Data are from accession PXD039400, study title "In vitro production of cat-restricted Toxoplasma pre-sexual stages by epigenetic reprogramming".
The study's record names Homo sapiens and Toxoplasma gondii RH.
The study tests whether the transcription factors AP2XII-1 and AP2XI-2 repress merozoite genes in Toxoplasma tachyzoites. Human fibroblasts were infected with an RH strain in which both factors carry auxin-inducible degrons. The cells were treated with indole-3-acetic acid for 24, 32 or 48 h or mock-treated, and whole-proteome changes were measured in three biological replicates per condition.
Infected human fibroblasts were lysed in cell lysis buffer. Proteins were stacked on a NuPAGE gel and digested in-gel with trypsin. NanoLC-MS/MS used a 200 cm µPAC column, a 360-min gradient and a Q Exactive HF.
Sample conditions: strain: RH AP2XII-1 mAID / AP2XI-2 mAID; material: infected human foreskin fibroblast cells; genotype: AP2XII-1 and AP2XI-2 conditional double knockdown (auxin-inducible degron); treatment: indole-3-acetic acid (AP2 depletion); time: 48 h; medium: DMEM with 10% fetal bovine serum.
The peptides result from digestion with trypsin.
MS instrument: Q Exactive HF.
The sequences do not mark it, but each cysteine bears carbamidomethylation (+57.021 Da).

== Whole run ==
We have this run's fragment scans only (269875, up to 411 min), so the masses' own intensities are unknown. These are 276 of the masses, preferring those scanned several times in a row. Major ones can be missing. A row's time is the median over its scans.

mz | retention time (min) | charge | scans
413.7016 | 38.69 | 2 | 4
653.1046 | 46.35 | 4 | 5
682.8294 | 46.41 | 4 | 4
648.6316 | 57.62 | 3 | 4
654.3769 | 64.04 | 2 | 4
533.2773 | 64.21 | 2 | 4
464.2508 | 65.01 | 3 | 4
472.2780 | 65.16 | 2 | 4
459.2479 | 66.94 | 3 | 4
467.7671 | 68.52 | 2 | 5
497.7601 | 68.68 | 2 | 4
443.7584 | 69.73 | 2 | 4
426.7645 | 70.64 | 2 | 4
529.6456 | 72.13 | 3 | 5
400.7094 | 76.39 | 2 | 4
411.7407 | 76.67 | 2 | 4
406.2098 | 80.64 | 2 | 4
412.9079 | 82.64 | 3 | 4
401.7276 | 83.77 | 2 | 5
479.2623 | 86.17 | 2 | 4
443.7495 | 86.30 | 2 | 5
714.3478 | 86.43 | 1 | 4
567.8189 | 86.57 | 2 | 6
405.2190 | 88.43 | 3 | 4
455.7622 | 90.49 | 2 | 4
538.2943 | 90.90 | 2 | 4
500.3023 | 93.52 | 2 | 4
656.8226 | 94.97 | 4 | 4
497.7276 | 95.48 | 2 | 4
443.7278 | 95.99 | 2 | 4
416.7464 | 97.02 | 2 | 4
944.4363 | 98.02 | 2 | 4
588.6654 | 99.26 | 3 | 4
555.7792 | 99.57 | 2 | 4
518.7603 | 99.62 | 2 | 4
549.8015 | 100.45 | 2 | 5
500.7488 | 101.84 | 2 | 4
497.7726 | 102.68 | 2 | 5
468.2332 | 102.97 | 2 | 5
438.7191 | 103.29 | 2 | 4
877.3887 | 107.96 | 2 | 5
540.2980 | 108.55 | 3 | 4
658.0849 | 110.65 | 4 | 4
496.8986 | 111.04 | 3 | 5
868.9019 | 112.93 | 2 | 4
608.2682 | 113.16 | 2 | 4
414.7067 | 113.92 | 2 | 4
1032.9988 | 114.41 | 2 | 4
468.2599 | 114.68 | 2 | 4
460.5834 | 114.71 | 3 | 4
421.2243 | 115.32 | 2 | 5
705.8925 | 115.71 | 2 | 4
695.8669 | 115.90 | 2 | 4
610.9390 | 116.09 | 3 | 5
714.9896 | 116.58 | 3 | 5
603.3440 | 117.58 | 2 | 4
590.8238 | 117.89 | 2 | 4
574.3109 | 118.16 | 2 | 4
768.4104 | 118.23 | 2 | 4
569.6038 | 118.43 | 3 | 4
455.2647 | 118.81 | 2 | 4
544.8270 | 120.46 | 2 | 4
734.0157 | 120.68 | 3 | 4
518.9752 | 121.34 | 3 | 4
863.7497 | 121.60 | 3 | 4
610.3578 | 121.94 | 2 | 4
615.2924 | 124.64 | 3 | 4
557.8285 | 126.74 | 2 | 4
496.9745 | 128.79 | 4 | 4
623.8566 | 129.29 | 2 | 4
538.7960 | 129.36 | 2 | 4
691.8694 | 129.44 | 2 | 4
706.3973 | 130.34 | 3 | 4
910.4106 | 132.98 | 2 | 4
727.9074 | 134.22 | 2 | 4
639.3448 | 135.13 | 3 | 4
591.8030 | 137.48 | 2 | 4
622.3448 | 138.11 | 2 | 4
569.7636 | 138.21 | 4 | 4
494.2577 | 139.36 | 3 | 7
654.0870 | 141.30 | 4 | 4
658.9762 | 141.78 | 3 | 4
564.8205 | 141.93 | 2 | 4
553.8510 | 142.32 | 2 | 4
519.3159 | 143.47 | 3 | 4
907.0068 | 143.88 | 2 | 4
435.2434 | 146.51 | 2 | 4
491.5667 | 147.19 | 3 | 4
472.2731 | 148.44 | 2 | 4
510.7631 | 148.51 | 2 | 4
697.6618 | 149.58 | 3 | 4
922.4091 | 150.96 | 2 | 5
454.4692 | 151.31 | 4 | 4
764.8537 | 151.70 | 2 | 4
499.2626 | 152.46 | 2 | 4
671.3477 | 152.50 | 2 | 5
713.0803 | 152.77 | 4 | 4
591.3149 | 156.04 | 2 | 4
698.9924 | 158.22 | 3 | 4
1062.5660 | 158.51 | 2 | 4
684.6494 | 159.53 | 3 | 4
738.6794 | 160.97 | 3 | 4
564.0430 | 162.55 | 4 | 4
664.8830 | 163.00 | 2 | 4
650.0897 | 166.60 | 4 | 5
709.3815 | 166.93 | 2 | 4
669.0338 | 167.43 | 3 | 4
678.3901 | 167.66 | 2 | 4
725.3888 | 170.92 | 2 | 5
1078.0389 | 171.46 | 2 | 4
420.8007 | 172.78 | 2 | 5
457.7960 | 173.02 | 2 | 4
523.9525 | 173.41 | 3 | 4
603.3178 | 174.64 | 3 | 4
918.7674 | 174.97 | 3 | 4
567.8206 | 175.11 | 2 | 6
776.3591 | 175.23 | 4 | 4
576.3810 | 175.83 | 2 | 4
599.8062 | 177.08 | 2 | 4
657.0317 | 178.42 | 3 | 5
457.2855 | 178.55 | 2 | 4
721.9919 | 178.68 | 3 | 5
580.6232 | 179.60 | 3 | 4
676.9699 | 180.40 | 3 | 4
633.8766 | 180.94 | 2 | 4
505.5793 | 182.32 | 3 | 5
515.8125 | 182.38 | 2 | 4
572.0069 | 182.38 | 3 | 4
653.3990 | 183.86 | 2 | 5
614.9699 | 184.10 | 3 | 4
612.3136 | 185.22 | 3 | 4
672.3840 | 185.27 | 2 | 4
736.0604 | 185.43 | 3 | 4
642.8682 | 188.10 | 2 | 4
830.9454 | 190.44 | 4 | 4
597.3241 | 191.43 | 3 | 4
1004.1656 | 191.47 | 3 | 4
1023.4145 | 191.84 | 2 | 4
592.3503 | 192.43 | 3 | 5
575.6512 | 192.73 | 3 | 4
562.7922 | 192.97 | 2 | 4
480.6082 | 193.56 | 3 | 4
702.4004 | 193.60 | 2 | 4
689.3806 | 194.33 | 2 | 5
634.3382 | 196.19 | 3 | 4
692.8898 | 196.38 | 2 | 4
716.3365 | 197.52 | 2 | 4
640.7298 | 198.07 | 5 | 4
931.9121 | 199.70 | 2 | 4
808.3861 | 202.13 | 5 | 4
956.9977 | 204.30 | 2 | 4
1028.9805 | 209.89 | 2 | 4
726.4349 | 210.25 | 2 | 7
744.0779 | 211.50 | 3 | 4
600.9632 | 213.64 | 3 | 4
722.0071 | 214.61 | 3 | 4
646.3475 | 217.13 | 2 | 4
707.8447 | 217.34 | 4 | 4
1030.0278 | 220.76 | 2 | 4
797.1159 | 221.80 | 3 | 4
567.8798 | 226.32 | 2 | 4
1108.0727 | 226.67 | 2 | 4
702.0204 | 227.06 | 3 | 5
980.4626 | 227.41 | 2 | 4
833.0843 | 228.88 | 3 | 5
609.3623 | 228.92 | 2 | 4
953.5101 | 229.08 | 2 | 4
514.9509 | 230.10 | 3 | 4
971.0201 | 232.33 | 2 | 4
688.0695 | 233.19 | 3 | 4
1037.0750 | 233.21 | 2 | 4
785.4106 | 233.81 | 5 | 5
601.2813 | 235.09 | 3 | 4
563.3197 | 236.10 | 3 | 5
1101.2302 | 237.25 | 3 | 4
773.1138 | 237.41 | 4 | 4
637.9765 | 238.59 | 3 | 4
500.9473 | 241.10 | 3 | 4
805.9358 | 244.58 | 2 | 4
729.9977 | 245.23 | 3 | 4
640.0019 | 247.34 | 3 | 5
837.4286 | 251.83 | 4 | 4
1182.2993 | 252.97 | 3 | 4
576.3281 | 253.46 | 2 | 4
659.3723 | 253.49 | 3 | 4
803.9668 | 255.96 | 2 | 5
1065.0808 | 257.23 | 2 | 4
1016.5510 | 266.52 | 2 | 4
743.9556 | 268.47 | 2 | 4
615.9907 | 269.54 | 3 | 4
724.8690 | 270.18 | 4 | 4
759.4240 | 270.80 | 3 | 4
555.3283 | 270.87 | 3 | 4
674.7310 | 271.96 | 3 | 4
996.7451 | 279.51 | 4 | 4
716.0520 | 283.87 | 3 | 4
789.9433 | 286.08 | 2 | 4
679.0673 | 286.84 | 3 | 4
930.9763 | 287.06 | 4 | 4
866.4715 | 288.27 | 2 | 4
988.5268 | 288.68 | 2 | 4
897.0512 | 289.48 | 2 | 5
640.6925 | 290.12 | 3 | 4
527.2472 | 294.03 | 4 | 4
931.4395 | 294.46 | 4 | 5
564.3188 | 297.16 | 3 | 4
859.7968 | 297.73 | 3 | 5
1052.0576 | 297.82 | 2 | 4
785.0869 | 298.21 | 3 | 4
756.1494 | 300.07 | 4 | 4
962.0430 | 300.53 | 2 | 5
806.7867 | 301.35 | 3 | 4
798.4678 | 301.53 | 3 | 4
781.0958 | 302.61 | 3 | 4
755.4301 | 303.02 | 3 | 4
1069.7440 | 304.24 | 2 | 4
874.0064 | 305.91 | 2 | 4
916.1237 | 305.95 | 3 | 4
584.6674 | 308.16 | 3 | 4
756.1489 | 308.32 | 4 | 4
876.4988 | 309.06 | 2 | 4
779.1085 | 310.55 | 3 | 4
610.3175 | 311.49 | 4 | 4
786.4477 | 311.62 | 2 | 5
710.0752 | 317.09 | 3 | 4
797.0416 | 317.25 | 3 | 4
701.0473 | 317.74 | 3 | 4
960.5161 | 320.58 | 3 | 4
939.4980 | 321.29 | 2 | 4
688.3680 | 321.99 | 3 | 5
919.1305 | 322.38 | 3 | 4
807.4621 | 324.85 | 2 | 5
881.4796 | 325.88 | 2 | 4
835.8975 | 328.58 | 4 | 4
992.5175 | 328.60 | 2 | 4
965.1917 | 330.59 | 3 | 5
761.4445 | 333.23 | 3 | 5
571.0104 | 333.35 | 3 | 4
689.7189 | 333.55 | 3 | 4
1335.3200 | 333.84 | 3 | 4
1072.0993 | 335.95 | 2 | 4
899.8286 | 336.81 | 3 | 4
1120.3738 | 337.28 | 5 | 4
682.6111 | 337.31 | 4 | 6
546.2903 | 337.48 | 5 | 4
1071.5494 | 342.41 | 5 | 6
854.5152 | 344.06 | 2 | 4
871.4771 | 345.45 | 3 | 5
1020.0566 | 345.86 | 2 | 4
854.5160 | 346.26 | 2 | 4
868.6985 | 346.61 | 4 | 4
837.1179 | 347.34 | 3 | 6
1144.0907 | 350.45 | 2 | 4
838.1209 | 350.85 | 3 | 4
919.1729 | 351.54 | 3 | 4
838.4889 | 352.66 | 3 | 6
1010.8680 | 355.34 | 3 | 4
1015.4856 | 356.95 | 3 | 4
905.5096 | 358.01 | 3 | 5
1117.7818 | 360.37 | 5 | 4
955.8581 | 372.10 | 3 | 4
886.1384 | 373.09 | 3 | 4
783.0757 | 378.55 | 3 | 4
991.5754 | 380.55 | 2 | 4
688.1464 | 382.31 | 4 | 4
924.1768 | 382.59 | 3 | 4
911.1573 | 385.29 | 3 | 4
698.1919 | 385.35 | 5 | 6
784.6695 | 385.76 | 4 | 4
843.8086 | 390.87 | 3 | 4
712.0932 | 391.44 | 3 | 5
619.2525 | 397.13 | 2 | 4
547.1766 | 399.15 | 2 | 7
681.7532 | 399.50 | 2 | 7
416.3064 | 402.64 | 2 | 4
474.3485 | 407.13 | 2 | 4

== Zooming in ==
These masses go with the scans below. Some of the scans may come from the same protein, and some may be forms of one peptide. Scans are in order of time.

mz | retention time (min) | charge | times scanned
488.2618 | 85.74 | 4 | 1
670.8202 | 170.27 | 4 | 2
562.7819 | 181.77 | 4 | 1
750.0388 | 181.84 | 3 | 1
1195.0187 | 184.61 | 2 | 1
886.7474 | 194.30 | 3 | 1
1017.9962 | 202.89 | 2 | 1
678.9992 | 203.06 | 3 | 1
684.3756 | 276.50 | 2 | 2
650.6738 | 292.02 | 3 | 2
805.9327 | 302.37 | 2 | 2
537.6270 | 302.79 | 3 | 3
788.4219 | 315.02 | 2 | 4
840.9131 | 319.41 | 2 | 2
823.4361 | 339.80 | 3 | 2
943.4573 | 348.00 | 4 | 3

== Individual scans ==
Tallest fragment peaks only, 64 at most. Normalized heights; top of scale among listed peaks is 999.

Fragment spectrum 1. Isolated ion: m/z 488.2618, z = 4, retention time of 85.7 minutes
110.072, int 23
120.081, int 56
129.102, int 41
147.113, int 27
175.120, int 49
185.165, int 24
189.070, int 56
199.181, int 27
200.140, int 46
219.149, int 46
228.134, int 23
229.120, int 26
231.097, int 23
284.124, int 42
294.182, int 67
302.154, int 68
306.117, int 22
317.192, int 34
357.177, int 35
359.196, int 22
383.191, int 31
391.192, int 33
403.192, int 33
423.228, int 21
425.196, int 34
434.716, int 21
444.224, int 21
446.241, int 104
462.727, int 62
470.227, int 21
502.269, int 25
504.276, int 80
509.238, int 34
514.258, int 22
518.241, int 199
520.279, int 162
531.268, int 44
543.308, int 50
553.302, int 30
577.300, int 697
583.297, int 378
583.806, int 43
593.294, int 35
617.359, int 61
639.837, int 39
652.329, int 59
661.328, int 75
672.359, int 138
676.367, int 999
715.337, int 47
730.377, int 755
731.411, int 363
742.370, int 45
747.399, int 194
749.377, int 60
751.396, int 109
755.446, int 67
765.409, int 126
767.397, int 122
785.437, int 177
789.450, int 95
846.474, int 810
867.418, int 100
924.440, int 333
Assignment: TKEAIELLQGHFHEAAR
Confidence in the match: 0.99
Next best: none
Protein: HEAT repeat-containing protein (BN1205_024070, B9PGR6, Toxoplasma gondii)
Peak assignments: y6 730.377; y5 583.297; y8 924.440; y9-NH3++ 518.241; b7 785.437; b6 672.359; y4 446.241; y7 867.418; y8++ 462.727; imm. F 120.081; b5 543.308; y1 175.120; y11++ 639.837; y6-NH3++ 357.177; y3 317.192; b13+++ 502.269; imm. H 110.072; b3 359.196
Looks chimeric with: MGIVGPEFK, charge 2, m/z 489.26; its peaks: y1 147.113; b2 189.070; y2 294.182; b3 302.154; y3 423.228; y4 520.279; y5 577.300; y6 676.367; y7 789.450; y8 846.474

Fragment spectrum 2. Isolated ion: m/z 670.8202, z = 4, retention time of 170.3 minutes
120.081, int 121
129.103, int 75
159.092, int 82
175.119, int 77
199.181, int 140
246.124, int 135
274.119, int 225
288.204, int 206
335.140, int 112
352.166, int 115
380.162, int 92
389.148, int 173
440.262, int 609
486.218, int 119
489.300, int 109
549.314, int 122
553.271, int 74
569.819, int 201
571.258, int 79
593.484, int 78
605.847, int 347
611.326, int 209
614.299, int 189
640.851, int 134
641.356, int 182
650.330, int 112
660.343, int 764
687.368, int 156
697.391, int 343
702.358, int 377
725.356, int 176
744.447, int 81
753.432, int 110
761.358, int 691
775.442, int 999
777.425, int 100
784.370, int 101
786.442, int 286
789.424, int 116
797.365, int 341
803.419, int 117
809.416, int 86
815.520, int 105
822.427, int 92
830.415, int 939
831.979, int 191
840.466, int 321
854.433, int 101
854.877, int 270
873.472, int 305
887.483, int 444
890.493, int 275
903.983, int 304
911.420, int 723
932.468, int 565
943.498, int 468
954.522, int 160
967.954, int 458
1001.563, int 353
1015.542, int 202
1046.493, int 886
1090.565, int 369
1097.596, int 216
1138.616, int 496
Assignment: LIMEQMIIDTSKDDDTGYAHDIR
Confidence in the match: 0.90
Next best: none
Protein: HEAT repeat-containing protein (BN1205_024070, B9PGR6, Toxoplasma gondii)
Peak assignments: y16++ 911.420; y8 932.468; y17++ 967.954; y14++ 797.365; y15++ 854.877; y5 611.326; y2 288.204; internal MEQ 389.148; b8-H2O 954.522; a2 199.181; y1 175.119

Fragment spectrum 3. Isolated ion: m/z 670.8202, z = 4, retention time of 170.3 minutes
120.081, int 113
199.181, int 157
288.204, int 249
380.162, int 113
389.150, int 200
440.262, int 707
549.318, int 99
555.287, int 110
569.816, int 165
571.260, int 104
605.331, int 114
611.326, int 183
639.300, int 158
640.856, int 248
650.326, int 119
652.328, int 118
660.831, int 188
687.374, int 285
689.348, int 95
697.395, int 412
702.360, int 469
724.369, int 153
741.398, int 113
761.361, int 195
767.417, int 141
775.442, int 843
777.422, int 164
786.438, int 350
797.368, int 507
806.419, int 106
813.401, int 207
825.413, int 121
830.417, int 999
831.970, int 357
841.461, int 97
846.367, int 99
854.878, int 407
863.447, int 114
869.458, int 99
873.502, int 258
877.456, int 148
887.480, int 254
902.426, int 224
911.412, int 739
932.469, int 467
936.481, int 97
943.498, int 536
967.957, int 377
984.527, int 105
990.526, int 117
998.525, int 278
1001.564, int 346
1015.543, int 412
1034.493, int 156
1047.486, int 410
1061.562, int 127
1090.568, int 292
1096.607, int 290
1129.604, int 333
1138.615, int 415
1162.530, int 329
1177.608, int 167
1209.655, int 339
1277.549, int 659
Same precursor as scan 2 and at about the same time. Shared peaks include that scan's y2, y5, y8, y14++, y15++, y16++ and y17++.
Assignment: LIMEQMIIDTSKDDDTGYAHDIR
Confidence in the match: 0.90
Next best: none
Protein: HEAT repeat-containing protein (BN1205_024070, B9PGR6, Toxoplasma gondii)
Peak assignments: y16++ 911.412; y11 1277.549; y14++ 797.368; b12++ 702.360; y8 932.469; y9 1047.486; y15++ 854.878; y17++ 967.957; y10 1162.530; y2 288.204; y16-H2O++ 902.426; y7-H2O 813.401; internal MEQ 389.150; y5 611.326; a2 199.181; y15-NH3++ 846.367

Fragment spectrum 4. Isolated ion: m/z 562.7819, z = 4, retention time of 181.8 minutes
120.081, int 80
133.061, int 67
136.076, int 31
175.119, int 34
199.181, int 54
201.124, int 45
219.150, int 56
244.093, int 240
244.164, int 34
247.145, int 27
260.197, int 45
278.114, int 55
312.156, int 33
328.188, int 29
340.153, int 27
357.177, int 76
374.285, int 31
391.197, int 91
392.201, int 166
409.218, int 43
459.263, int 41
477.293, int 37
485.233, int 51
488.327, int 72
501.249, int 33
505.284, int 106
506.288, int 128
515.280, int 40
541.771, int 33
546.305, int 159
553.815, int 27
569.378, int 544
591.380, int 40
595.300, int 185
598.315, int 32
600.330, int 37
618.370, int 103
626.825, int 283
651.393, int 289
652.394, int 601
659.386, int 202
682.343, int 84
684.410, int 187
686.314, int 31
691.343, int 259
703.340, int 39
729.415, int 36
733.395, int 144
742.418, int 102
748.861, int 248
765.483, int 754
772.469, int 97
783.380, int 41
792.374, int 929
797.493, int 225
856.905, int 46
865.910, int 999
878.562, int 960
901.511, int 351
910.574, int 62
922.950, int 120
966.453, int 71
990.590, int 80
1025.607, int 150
Assignment: VFASLFSDEGLLHEEEGRGR
Confidence in the match: 0.99
Next best: none
Protein: HEAT repeat-containing protein (BN1205_024070, B9PGR6, Toxoplasma gondii)
Peak assignments: y15++ 865.910; y14++ 792.374; y11++ 626.825; y12++ 691.343; y13++ 748.861; y12-H2O++ 682.343; imm. F 120.081; a2 219.150; y8++ 485.233; y15-H2O++ 856.905; y14-H2O++ 783.380; y1 175.119; y18++++ 501.249; y9++ 541.771; y10++ 598.315; b2 247.145
Looks chimeric with: VDILDPALLR, charge 2, m/z 562.84; its peaks: b3 328.188; y5 569.378; y6 684.410; y7 797.493; y8 910.574; y9 1025.607

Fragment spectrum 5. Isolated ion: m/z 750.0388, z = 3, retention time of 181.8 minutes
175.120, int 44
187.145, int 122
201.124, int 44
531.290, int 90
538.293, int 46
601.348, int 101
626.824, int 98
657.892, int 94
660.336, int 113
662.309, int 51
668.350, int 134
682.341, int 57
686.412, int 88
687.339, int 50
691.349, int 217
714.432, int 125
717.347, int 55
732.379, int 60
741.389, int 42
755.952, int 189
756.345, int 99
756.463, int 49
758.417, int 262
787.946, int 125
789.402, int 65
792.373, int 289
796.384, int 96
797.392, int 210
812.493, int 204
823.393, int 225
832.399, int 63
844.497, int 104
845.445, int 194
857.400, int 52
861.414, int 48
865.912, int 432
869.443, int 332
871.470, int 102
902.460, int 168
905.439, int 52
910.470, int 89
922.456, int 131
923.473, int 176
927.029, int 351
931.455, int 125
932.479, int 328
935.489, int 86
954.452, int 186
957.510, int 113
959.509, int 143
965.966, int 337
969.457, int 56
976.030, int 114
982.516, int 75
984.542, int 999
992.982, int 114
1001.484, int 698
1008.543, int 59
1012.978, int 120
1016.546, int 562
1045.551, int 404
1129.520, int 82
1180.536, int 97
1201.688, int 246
The same neutral mass as scan 4, in a different charge state and at about the same time. Recurring here: scan 4's y1, y11++, y12++, y14++ and y15++.
Assignment: VFASLFSDEGLLHEEEGRGR
Confidence in the match: 0.99
Next best: none
Protein: HEAT repeat-containing protein (BN1205_024070, B9PGR6, Toxoplasma gondii)
Peak assignments: y18++ 1001.484; y15++ 865.912; y17++ 965.966; y14++ 792.373; y12++ 691.349; y16++ 922.456; y18-NH3++ 992.982; y11++ 626.824; y7 832.399; y12-H2O++ 682.341; y8 969.457; y15-NH3++ 857.400; y1 175.120

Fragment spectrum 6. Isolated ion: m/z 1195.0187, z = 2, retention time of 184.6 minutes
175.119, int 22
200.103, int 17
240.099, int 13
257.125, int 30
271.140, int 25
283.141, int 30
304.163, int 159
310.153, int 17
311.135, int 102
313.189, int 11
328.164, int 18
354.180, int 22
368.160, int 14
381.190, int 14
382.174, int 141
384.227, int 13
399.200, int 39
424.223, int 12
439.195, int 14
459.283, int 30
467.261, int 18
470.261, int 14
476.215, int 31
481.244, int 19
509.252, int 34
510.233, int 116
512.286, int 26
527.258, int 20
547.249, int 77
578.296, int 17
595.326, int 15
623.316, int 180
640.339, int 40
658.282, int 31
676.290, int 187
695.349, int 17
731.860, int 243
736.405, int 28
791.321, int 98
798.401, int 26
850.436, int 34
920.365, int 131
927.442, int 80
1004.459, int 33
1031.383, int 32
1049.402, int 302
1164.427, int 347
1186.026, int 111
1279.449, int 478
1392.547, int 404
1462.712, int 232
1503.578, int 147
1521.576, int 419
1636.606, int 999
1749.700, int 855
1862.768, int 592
Assignment: QGAAAQLLDELDDEEDEAGDER
Confidence in the match: 0.99
Next best: none
Protein: HEAT repeat-containing protein (BN1205_024070, B9PGR6, Toxoplasma gondii)
Peak assignments: y14 1636.606; y15 1749.700; y16 1862.768; y11 1279.449; y13 1521.576; y12 1392.547; y10 1164.427; y9 1049.402; y6 676.290; b7-NH3 623.316; y2 304.163; y13-H2O 1503.578; b5-NH3 382.174; y8 920.365; b6-NH3 510.233; p-H2O++ 1186.026; b4-NH3 311.135; y7 791.321; y5 547.249; b7 640.339; b5 399.200; b6-H2O 509.252; b9-H2O 850.436; y9-H2O 1031.383; y6-H2O 658.282; y4 476.215; b3 257.125; b8-NH3 736.405; internal AAQ 271.140; y1 175.119; b6 527.258; b4 328.164; b4-H2O 310.153; internal AQ 200.103; b5-H2O 381.190; internal QLLD 470.261; b3-NH3 240.099; internal AAQL 384.227; internal AQL 313.189

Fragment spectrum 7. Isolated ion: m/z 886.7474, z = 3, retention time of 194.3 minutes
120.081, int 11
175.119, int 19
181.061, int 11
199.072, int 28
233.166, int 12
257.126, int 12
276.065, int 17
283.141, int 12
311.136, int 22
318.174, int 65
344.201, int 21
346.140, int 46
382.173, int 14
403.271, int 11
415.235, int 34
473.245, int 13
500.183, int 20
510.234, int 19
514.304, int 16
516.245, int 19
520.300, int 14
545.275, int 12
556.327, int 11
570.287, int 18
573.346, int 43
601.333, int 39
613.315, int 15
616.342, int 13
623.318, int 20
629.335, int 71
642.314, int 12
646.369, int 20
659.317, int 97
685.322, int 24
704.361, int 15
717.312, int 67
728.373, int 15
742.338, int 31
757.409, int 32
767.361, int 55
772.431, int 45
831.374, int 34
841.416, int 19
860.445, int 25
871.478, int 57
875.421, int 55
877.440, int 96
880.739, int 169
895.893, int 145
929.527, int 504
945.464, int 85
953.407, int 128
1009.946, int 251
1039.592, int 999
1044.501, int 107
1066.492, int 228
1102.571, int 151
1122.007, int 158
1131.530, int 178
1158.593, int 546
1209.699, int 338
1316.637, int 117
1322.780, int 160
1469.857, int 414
Relative to scan 6, this peptide measures about 269.20 Da heavier. Recurring here: scan 6's b3 and y1. Moved by the same mass: scan 6's y2 to 573.346 (y4 here).
Assignment: QGAAAQLLDELDDEEDEAGDERLR
Confidence in the match: 0.90
Next best: none
Protein: HEAT repeat-containing protein (BN1205_024070, B9PGR6, Toxoplasma gondii)
Peak assignments: y17++ 1009.946; y18++ 1066.492; p-H2O+++ 880.739; y19-NH3++ 1122.007; y15++ 895.893; y16++ 953.407; y8 945.464; y12++ 717.312; y4 573.346; y14++ 831.374; b4-NH3 311.136; b7-NH3 623.318; b6-NH3 510.234; y1 175.119; y6-NH3 728.373; b5-NH3 382.173; y8++ 473.245; b3 257.126; y4-NH3 556.327

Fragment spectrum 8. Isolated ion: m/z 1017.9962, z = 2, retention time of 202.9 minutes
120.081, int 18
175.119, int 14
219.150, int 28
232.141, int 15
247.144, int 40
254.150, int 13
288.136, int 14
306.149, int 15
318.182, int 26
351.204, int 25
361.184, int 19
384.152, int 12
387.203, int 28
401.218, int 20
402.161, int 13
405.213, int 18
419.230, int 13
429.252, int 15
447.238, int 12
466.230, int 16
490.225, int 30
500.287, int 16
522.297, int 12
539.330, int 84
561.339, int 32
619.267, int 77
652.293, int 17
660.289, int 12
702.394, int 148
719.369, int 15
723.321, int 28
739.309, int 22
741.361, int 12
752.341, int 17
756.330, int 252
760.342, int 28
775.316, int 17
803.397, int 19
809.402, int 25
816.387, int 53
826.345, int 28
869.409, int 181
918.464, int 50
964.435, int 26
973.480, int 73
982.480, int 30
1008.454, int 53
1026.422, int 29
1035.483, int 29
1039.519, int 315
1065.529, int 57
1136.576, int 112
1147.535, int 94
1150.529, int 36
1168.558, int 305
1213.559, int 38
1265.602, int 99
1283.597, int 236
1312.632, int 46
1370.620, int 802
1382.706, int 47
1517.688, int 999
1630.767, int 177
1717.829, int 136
Compared with scan 5, this peptide measures about 213.12 Da lighter. Shared peaks include scan 5's y1. Moved by the same mass: scan 5's y7 to 619.267 (y5 here), y8 to 756.330 (y6 here).
Assignment: VFASLFSDEGLLHEEEGR
Confidence in the match: 0.99
Next best: none
Protein: HEAT repeat-containing protein (BN1205_024070, B9PGR6, Toxoplasma gondii)
Peak assignments: y13 1517.688; y12 1370.620; y9 1039.519; y10 1168.558; y6 756.330; y11 1283.597; y7 869.409; y14 1630.767; y5 619.267; b2 247.144; y4 490.225; b10-H2O 1035.483; a2 219.150; b4-H2O 387.203; b3 318.182; y6-NH3 739.309; y3 361.184; b4 405.213; imm. F 120.081; b5-H2O 500.287; y2 232.141; y1 175.119; internal FASL 419.230

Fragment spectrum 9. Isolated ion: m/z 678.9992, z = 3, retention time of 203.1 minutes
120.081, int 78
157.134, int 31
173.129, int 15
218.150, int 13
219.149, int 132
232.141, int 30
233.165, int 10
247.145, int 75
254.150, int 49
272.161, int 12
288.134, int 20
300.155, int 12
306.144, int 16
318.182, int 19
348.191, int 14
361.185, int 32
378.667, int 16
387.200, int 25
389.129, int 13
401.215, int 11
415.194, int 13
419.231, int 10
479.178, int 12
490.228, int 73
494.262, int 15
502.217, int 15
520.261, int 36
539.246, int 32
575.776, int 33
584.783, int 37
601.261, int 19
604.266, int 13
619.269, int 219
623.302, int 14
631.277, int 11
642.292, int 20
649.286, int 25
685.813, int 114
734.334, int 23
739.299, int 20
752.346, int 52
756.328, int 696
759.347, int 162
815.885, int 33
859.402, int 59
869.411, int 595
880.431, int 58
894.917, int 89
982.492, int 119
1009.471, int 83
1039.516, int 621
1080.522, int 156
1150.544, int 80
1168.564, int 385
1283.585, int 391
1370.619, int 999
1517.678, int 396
Same neutral mass as scan 8, in a different charge state and at about the same time. The peaks in common include that scan's y5, y6, y7, y9, y10, y11, y12 and y13.
Assignment: VFASLFSDEGLLHEEEGR
Confidence in the match: 0.99
Next best: none
Protein: HEAT repeat-containing protein (BN1205_024070, B9PGR6, Toxoplasma gondii)
Peak assignments: y12 1370.619; y6 756.328; y9 1039.516; y7 869.411; y13 1517.678; y11 1283.585; y10 1168.564; y5 619.269; y13++ 759.347; a2 219.149; y8 982.492; y12++ 685.813; y16++ 894.917; y10-H2O 1150.544; imm. F 120.081; b2 247.145; y4 490.228; y15++ 859.402; internal ASL-H2O 254.150; y10++ 584.783; y9++ 520.261; y14++ 815.885; y10-H2O++ 575.776; y3 361.185; y2 232.141; b4-H2O 387.200; y6-NH3 739.299; internal FAS-H2O 288.134; y11++ 642.292; b3 318.182; y5-H2O 601.261; y6++ 378.667; internal FAS 306.144; internal SLF 348.191; internal SDEG 389.129; internal EGL 300.155; internal ASL 272.161; internal FSDE 479.178; internal FASL 419.231

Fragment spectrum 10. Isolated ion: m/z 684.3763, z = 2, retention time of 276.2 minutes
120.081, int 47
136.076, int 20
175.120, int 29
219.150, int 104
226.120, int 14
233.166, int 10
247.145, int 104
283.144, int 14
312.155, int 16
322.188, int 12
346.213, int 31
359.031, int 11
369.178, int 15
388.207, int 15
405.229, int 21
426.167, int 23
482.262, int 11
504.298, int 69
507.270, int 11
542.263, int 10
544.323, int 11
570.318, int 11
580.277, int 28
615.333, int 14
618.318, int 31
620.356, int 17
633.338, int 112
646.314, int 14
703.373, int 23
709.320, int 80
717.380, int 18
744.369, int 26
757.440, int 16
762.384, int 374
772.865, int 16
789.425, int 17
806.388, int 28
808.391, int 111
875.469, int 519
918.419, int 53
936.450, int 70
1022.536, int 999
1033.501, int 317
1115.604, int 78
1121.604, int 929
Assignment: FVVFLEEVMVR
Confidence in the match: 0.99
Next best: none
Protein: HEAT repeat-containing protein (BN1205_024070, B9PGR6, Toxoplasma gondii)
Peak assignments: y8 1022.536; y9 1121.604; y7 875.469; y6 762.384; y5 633.338; b2 247.145; a2 219.150; y4 504.298; imm. F 120.081; b3 346.213; y1 175.120; y6-H2O 744.369; y3 405.229; y3-NH3 388.207; y5-H2O 615.333

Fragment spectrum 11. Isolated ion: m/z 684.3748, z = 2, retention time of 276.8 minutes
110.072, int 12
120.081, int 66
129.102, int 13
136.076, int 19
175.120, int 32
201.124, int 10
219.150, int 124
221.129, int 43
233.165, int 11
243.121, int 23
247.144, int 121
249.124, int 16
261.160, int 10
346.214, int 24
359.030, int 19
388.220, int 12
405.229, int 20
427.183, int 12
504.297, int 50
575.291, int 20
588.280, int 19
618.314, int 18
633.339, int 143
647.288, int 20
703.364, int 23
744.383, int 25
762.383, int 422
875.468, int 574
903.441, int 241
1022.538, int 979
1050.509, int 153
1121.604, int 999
Same precursor as scan 10. Shared peaks include that scan's y1, y3, y4, y5, y6, y7, y8 and y9.
Assignment: FVVFLEEVMVR
Confidence in the match: 0.99
Next best: none
Protein: HEAT repeat-containing protein (BN1205_024070, B9PGR6, Toxoplasma gondii)
Peak assignments: y9 1121.604; y8 1022.538; y7 875.468; y6 762.383; y5 633.339; a2 219.150; b2 247.144; imm. F 120.081; y4 504.297; y1 175.120; b3 346.214; y3 405.229; internal FL-CO 233.165; internal FL 261.160

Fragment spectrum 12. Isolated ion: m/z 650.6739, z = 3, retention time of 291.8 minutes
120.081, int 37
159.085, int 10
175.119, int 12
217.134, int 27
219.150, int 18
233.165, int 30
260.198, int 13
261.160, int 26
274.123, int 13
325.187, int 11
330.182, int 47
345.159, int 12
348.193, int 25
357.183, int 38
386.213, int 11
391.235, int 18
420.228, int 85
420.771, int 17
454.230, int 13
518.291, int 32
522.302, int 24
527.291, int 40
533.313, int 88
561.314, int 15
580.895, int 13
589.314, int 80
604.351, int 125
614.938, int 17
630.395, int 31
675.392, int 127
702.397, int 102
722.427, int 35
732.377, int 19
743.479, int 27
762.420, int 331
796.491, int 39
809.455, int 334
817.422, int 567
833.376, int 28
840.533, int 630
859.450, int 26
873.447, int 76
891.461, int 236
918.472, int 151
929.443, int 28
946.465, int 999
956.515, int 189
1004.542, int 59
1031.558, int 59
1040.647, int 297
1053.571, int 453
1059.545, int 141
Assignment: IRDGFLDELESAALCLK
Confidence in the match: 0.99
Next best: none
Protein: HEAT repeat-containing protein (BN1205_024070, B9PGR6, Toxoplasma gondii)
Peak assignments: b8 946.465; b7 817.422; y7 762.420; y8 891.461; a8 918.472; b9 1059.545; y6 675.392; y5 604.351; b6 702.397; y4 533.313; y3 420.228; b5 589.314; y8-H2O 873.447; a9 1031.558; y9 1004.542; imm. F 120.081; internal FL-CO 233.165; b8-NH3 929.443; internal FL 261.160; a5 561.314; internal LC 274.123; y2 260.198; internal ALC 345.159

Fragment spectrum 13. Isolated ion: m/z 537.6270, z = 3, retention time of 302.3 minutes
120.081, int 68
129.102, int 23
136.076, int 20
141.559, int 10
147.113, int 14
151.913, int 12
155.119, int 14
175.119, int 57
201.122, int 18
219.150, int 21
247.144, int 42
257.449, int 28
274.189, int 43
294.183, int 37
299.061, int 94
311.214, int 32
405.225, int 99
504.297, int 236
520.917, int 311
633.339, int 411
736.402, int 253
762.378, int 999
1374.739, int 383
Compared with scan 10, the neutral mass is about 243.12 Da heavier. Shared peaks include scan 10's y1, y3, y4, y5 and y6.
Assignment: DKFVVFLEEVMVR
Confidence in the match: 0.99
Next best: none
Protein: HEAT repeat-containing protein (BN1205_024070, B9PGR6, Toxoplasma gondii)
Peak assignments: y6 762.378; y5 633.339; b6 736.402; y4 504.297; y3 405.225; imm. F 120.081; y1 175.119; y2 274.189; internal FV 247.144; internal FV-CO 219.150

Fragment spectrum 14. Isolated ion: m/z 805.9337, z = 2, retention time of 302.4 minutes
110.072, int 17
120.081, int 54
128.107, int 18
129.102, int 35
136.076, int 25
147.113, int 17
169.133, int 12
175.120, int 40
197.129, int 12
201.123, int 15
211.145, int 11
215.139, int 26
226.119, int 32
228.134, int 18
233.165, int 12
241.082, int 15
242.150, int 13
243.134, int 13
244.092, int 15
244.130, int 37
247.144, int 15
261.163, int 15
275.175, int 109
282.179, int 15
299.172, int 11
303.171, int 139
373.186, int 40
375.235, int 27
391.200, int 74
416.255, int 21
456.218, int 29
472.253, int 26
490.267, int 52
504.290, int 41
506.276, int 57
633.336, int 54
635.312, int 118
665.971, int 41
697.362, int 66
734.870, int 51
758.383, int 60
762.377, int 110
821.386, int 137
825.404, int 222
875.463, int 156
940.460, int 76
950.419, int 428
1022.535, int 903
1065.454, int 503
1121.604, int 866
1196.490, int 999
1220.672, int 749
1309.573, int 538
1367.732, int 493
Same neutral mass as scan 13, in a different charge state and at about the same time. Shared peaks include that scan's y1, y4, y5 and y6.
Assignment: DKFVVFLEEVMVR
Confidence in the match: 0.99
Next best: none
Protein: HEAT repeat-containing protein (BN1205_024070, B9PGR6, Toxoplasma gondii)
Peak assignments: y8 1022.535; y9 1121.604; y10 1220.672; y11 1367.732; y7 875.463; y6 762.377; b3 391.200; y5 633.336; imm. F 120.081; b4 490.267; y4 504.290; b3-H2O 373.186; y1 175.120; b2 244.130; b2-H2O 226.119; internal LE-CO 215.139; b4-H2O 472.253; internal FV 247.144; internal LE 243.134

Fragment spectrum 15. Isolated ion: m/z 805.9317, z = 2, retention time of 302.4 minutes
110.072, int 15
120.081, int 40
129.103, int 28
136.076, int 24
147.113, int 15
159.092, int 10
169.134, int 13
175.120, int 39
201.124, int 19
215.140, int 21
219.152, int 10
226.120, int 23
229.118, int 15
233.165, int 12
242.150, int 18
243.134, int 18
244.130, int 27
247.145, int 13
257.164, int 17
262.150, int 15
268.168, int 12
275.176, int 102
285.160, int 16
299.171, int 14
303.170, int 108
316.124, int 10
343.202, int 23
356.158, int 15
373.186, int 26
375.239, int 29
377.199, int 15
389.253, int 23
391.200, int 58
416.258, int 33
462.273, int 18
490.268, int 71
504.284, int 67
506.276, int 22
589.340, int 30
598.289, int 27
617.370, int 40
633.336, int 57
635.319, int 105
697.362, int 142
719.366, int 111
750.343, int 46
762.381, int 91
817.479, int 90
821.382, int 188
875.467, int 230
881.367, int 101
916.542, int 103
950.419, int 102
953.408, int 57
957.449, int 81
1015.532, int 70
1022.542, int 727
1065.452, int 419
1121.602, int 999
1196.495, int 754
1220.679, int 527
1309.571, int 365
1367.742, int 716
The same precursor as scan 14 and at about the same time. Shared peaks include that scan's y1, y5, y6, y7, y8, y9, y10 and y11.
Assignment: DKFVVFLEEVMVR
Confidence in the match: 0.90
Next best: none
Protein: HEAT repeat-containing protein (BN1205_024070, B9PGR6, Toxoplasma gondii)
Peak assignments: y9 1121.602; y8 1022.542; y11 1367.742; y10 1220.679; y7 875.467; b6-NH3 719.366; y6 762.381; b4 490.268; b3 391.200; y5 633.336; imm. F 120.081; y1 175.120; b5 589.340; internal KFV 375.239; b2 244.130; b3-H2O 373.186; b2-H2O 226.120; internal LE-CO 215.140; internal EV-CO 201.124; a4 462.273; internal LE 243.134; y2-NH3 257.164; internal EV 229.118; internal FV 247.145; internal FV-CO 219.152

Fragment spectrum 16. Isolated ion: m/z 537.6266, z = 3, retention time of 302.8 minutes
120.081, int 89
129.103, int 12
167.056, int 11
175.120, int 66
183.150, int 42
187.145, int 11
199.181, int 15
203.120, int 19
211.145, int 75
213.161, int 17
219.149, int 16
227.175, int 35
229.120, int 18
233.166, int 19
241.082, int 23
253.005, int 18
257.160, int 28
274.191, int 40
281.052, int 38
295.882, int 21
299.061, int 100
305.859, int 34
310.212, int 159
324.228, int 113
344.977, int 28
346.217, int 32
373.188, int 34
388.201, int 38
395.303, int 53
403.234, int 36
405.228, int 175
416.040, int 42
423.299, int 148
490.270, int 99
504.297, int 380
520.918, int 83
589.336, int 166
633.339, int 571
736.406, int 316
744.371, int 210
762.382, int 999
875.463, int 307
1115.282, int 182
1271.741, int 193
Same precursor as scan 13. Shared peaks include that scan's b6, y1, y2, y3, y4, y5 and y6.
Assignment: DKFVVFLEEVMVR
Confidence in the match: 0.99
Next best: none
Protein: HEAT repeat-containing protein (BN1205_024070, B9PGR6, Toxoplasma gondii)
Peak assignments: y6 762.382; y5 633.339; y4 504.297; b6 736.406; y7 875.463; y6-H2O 744.371; y3 405.228; b5 589.336; b4 490.270; imm. F 120.081; y1 175.120; y2 274.191; y3-NH3 388.201; b3-H2O 373.188; internal FVV 346.217; y2-NH3 257.160; y3++ 203.120; internal EV 229.120

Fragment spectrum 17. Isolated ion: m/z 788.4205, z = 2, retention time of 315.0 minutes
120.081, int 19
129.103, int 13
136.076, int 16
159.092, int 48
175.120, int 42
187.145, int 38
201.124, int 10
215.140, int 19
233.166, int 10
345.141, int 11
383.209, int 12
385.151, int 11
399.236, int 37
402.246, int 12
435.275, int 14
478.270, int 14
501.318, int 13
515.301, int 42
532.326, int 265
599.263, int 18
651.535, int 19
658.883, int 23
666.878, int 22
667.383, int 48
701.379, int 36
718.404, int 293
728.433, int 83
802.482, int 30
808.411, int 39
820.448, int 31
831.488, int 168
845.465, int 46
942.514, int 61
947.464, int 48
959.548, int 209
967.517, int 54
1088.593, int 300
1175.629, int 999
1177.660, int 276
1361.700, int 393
Assignment: TLWSEQLWPFLR
Confidence in the match: 0.99
Next best: none
Protein: HEAT repeat-containing protein (BN1205_024070, B9PGR6, Toxoplasma gondii)
Peak assignments: y9 1175.629; y10 1361.700; y8 1088.593; y5 718.404; y4 532.326; y7 959.548; y6 831.488; y7-NH3 942.514; imm. W 159.092; y4-NH3 515.301; y1 175.120; a2 187.145; y5-NH3 701.379; b2 215.140; imm. F 120.081; y3 435.275; b3-H2O 383.209; internal SEQ 345.141

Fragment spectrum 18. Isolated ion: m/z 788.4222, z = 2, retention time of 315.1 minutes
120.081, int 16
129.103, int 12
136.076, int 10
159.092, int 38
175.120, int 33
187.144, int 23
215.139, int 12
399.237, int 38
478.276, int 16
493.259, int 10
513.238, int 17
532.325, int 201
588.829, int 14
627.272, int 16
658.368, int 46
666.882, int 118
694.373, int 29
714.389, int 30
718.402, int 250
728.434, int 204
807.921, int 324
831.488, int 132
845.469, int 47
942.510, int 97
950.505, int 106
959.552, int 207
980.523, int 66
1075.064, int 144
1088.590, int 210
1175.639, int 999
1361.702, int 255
Same precursor as scan 17 and at about the same time. The peaks in common include that scan's b2, y1, y4, y5, y6, y7, y8 and y10.
Assignment: TLWSEQLWPFLR
Confidence in the match: 0.99
Next best: none
Protein: HEAT repeat-containing protein (BN1205_024070, B9PGR6, Toxoplasma gondii)
Peak assignments: y10 1361.702; y5 718.402; y8 1088.590; y7 959.552; y4 532.325; y6 831.488; imm. W 159.092; y1 175.120; a2 187.144; imm. F 120.081; b2 215.139

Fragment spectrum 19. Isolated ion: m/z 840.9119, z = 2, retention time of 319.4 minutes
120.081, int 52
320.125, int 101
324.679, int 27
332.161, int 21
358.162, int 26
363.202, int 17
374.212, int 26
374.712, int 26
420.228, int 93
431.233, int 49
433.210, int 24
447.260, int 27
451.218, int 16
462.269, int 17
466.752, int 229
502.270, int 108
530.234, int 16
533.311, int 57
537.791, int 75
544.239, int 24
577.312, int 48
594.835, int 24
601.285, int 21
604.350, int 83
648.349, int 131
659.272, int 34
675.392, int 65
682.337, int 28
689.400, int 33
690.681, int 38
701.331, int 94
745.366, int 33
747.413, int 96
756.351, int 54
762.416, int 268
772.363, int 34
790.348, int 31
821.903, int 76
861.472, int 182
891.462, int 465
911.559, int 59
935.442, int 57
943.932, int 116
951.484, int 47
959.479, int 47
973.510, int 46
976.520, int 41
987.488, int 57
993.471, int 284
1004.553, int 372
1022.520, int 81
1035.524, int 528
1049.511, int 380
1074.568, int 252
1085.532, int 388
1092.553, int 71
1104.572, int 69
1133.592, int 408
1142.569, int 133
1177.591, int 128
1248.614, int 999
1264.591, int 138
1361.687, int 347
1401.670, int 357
Relative to scan 12, the neutral mass is about 269.19 Da lighter. Recurring here: that scan's y3, y4, y5, y6, y7, y8 and y9. Moved by the same mass: scan 12's b5 to 320.125 (b3 here), b6 to 433.210 (b4 here), b9 to 790.348 (b7 here).
Assignment: DGFLDELESAALCLK
Confidence in the match: 0.99
Next best: none
Protein: HEAT repeat-containing protein (BN1205_024070, B9PGR6, Toxoplasma gondii)
Peak assignments: y11 1248.614; y8 891.462; y10 1133.592; y9 1004.553; y12 1361.687; y7 762.416; b3 320.125; y3 420.228; y5 604.350; y6 675.392; y4 533.311; imm. F 120.081; b6-H2O 659.272; b7-H2O 772.363; b7 790.348; internal LDE 358.162; b4 433.210; b5-H2O 530.234

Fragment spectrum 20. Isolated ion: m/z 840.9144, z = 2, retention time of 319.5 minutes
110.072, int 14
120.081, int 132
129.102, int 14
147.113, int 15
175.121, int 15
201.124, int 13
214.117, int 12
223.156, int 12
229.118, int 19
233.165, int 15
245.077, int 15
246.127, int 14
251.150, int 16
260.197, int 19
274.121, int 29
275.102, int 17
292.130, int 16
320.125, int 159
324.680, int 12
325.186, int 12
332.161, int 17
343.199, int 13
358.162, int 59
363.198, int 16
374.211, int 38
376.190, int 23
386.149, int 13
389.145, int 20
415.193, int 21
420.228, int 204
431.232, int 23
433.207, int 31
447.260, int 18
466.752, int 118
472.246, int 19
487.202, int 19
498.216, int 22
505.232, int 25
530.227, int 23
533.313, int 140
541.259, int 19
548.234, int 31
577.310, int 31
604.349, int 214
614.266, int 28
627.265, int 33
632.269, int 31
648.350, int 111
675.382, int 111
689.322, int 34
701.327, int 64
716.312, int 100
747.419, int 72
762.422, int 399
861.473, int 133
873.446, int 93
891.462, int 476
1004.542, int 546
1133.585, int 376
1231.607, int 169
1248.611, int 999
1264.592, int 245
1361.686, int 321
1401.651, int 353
The same precursor as scan 19 and at about the same time. Shared peaks include that scan's y5, y6, y7, y8, y9, y10, y11 and y12.
Assignment: DGFLDELESAALCLK
Confidence in the match: 0.99
Next best: none
Protein: HEAT repeat-containing protein (BN1205_024070, B9PGR6, Toxoplasma gondii)
Peak assignments: y11 1248.611; y9 1004.542; y8 891.462; y7 762.422; y10 1133.585; y12 1361.686; y5 604.349; y3 420.228; y11-NH3 1231.607; b3 320.125; y4 533.313; imm. F 120.081; y6 675.382; y8-H2O 873.446; internal LDE 358.162; b4 433.207; b5 548.234; internal LC 274.121; internal FLDE 505.232; b5-H2O 530.227; internal FLD 376.190; b4-H2O 415.193; internal LD 229.118; internal DELE 487.202; y2 260.197; a3 292.130; y1 147.113; internal DE 245.077; y1-H2O 129.102; internal LC-CO 246.127; internal SAAL 343.199; internal LD-CO 201.124

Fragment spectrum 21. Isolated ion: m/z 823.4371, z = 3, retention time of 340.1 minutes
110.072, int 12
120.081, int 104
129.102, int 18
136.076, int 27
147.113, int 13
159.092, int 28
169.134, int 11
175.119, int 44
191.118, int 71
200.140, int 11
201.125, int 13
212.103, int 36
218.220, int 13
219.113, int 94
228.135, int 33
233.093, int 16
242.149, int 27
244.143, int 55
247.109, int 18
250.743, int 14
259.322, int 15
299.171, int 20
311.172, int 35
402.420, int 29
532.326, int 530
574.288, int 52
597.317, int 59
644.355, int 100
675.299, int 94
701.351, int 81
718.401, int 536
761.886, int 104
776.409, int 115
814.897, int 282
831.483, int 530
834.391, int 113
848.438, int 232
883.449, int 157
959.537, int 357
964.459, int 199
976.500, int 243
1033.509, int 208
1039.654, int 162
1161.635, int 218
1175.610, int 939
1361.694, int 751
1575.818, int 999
Compared with scan 18, this peptide measures about 892.46 Da heavier. Shared peaks include scan 18's y1, y4, y5, y6, y7 and y10.
Assignment: FALNPNVHTLWSEQLWPFLR
Confidence in the match: 0.90
Next best: none
Protein: HEAT repeat-containing protein (BN1205_024070, B9PGR6, Toxoplasma gondii)
Peak assignments: y12 1575.818; y9 1175.610; y10 1361.694; y5 718.401; y4 532.326; y6 831.483; y7 959.537; b9-H2O 976.500; y13-NH3++ 848.438; imm. F 120.081; b2 219.113; a2 191.118; y1 175.119; internal NP 212.103; internal PNV 311.172; internal LN 228.135; imm. W 159.092; internal QL 242.149; internal ALN 299.171; imm. H 110.072; internal LN-CO 200.140

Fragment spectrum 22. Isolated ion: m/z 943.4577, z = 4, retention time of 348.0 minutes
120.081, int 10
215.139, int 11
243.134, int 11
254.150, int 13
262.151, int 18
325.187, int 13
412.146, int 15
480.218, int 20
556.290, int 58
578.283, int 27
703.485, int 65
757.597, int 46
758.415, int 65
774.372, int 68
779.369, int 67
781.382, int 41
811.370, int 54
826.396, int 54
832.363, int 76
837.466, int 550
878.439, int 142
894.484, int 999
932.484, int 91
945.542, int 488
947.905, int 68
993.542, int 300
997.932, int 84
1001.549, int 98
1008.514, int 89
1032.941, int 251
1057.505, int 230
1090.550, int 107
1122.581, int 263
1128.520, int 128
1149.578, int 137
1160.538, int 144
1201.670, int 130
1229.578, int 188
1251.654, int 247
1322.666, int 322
Assignment: RLM(ox)EEDEDKETVGDACVALGTLAEEVGPAIFFSR
Confidence in the match: 0.90
Next best: none
Protein: HEAT repeat-containing protein (BN1205_024070, B9PGR6, Toxoplasma gondii)
Peak assignments: y8 894.484; y7 837.466; y12 1322.666; y9 993.542; y10 1122.581; b18++ 1032.941; y11 1251.654; b14++ 832.363; b16++ 947.905; y4 556.290; y2 262.151; internal VGP 254.150; internal VGPA 325.187; internal TL 215.139; imm. F 120.081

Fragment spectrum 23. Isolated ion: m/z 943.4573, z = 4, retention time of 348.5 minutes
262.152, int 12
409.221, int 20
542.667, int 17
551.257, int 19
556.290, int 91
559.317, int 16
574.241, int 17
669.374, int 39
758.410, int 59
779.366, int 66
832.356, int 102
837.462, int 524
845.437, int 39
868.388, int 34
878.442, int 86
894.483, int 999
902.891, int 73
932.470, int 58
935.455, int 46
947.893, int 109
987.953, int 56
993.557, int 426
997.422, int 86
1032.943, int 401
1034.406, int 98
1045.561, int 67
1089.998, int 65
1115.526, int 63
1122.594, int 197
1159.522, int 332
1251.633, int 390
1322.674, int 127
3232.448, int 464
Same precursor as scan 22. Shared peaks include that scan's y2, y4, y7, y8, y9, y10, y11 and y12.
Assignment: RLM(ox)EEDEDKETVGDACVALGTLAEEVGPAIFFSR
Confidence in the match: 0.90
Next best: none
Protein: HEAT repeat-containing protein (BN1205_024070, B9PGR6, Toxoplasma gondii)
Peak assignments: y8 894.483; y7 837.462; y9 993.557; b18++ 1032.943; y11 1251.633; b21-H2O++ 1159.522; y10 1122.594; y12 1322.674; b16++ 947.893; b14++ 832.356; b8 1034.406; y4 556.290; b17++ 997.422; y16-NH3++ 845.437; y5 669.374; y3 409.221; y2 262.152

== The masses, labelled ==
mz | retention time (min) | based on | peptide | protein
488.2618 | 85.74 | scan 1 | TKEAIELLQGHFHEAAR | HEAT repeat-containing protein (B9PGR6)
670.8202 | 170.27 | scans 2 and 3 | LIMEQMIIDTSKDDDTGYAHDIR | HEAT repeat-containing protein (B9PGR6)
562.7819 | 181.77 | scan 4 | VFASLFSDEGLLHEEEGRGR | HEAT repeat-containing protein (B9PGR6)
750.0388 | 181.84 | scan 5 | VFASLFSDEGLLHEEEGRGR | HEAT repeat-containing protein (B9PGR6)
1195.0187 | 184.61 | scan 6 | QGAAAQLLDELDDEEDEAGDER | HEAT repeat-containing protein (B9PGR6)
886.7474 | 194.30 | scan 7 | QGAAAQLLDELDDEEDEAGDERLR | HEAT repeat-containing protein (B9PGR6)
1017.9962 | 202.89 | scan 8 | VFASLFSDEGLLHEEEGR | HEAT repeat-containing protein (B9PGR6)
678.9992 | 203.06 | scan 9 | VFASLFSDEGLLHEEEGR | HEAT repeat-containing protein (B9PGR6)
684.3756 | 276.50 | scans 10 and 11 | FVVFLEEVMVR | HEAT repeat-containing protein (B9PGR6)
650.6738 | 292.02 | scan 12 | IRDGFLDELESAALCLK | HEAT repeat-containing protein (B9PGR6)
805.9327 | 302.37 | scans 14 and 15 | DKFVVFLEEVMVR | HEAT repeat-containing protein (B9PGR6)
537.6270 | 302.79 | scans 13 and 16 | DKFVVFLEEVMVR | HEAT repeat-containing protein (B9PGR6)
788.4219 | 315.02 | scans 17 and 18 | TLWSEQLWPFLR | HEAT repeat-containing protein (B9PGR6)
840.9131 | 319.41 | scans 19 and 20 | DGFLDELESAALCLK | HEAT repeat-containing protein (B9PGR6)
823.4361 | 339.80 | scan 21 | FALNPNVHTLWSEQLWPFLR | HEAT repeat-containing protein (B9PGR6)
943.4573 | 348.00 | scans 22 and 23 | RLM(ox)EEDEDKETVGDACVALGTLAEEVGPAIFFSR | HEAT repeat-containing protein (B9PGR6)

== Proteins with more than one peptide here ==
- Scans 1, 2, 3, 4, 5, 6, 7, 8, 9, 10, 11, 12, 13, 14, 15, 16, 17, 18, 19, 20, 21, 22 and 23: 13 peptides of HEAT repeat-containing protein (BN1205_024070, B9PGR6, Toxoplasma gondii). These scans cover residues 610-632, 648-704, 708-724, 741-757 and 787-840 of its 1169 residues.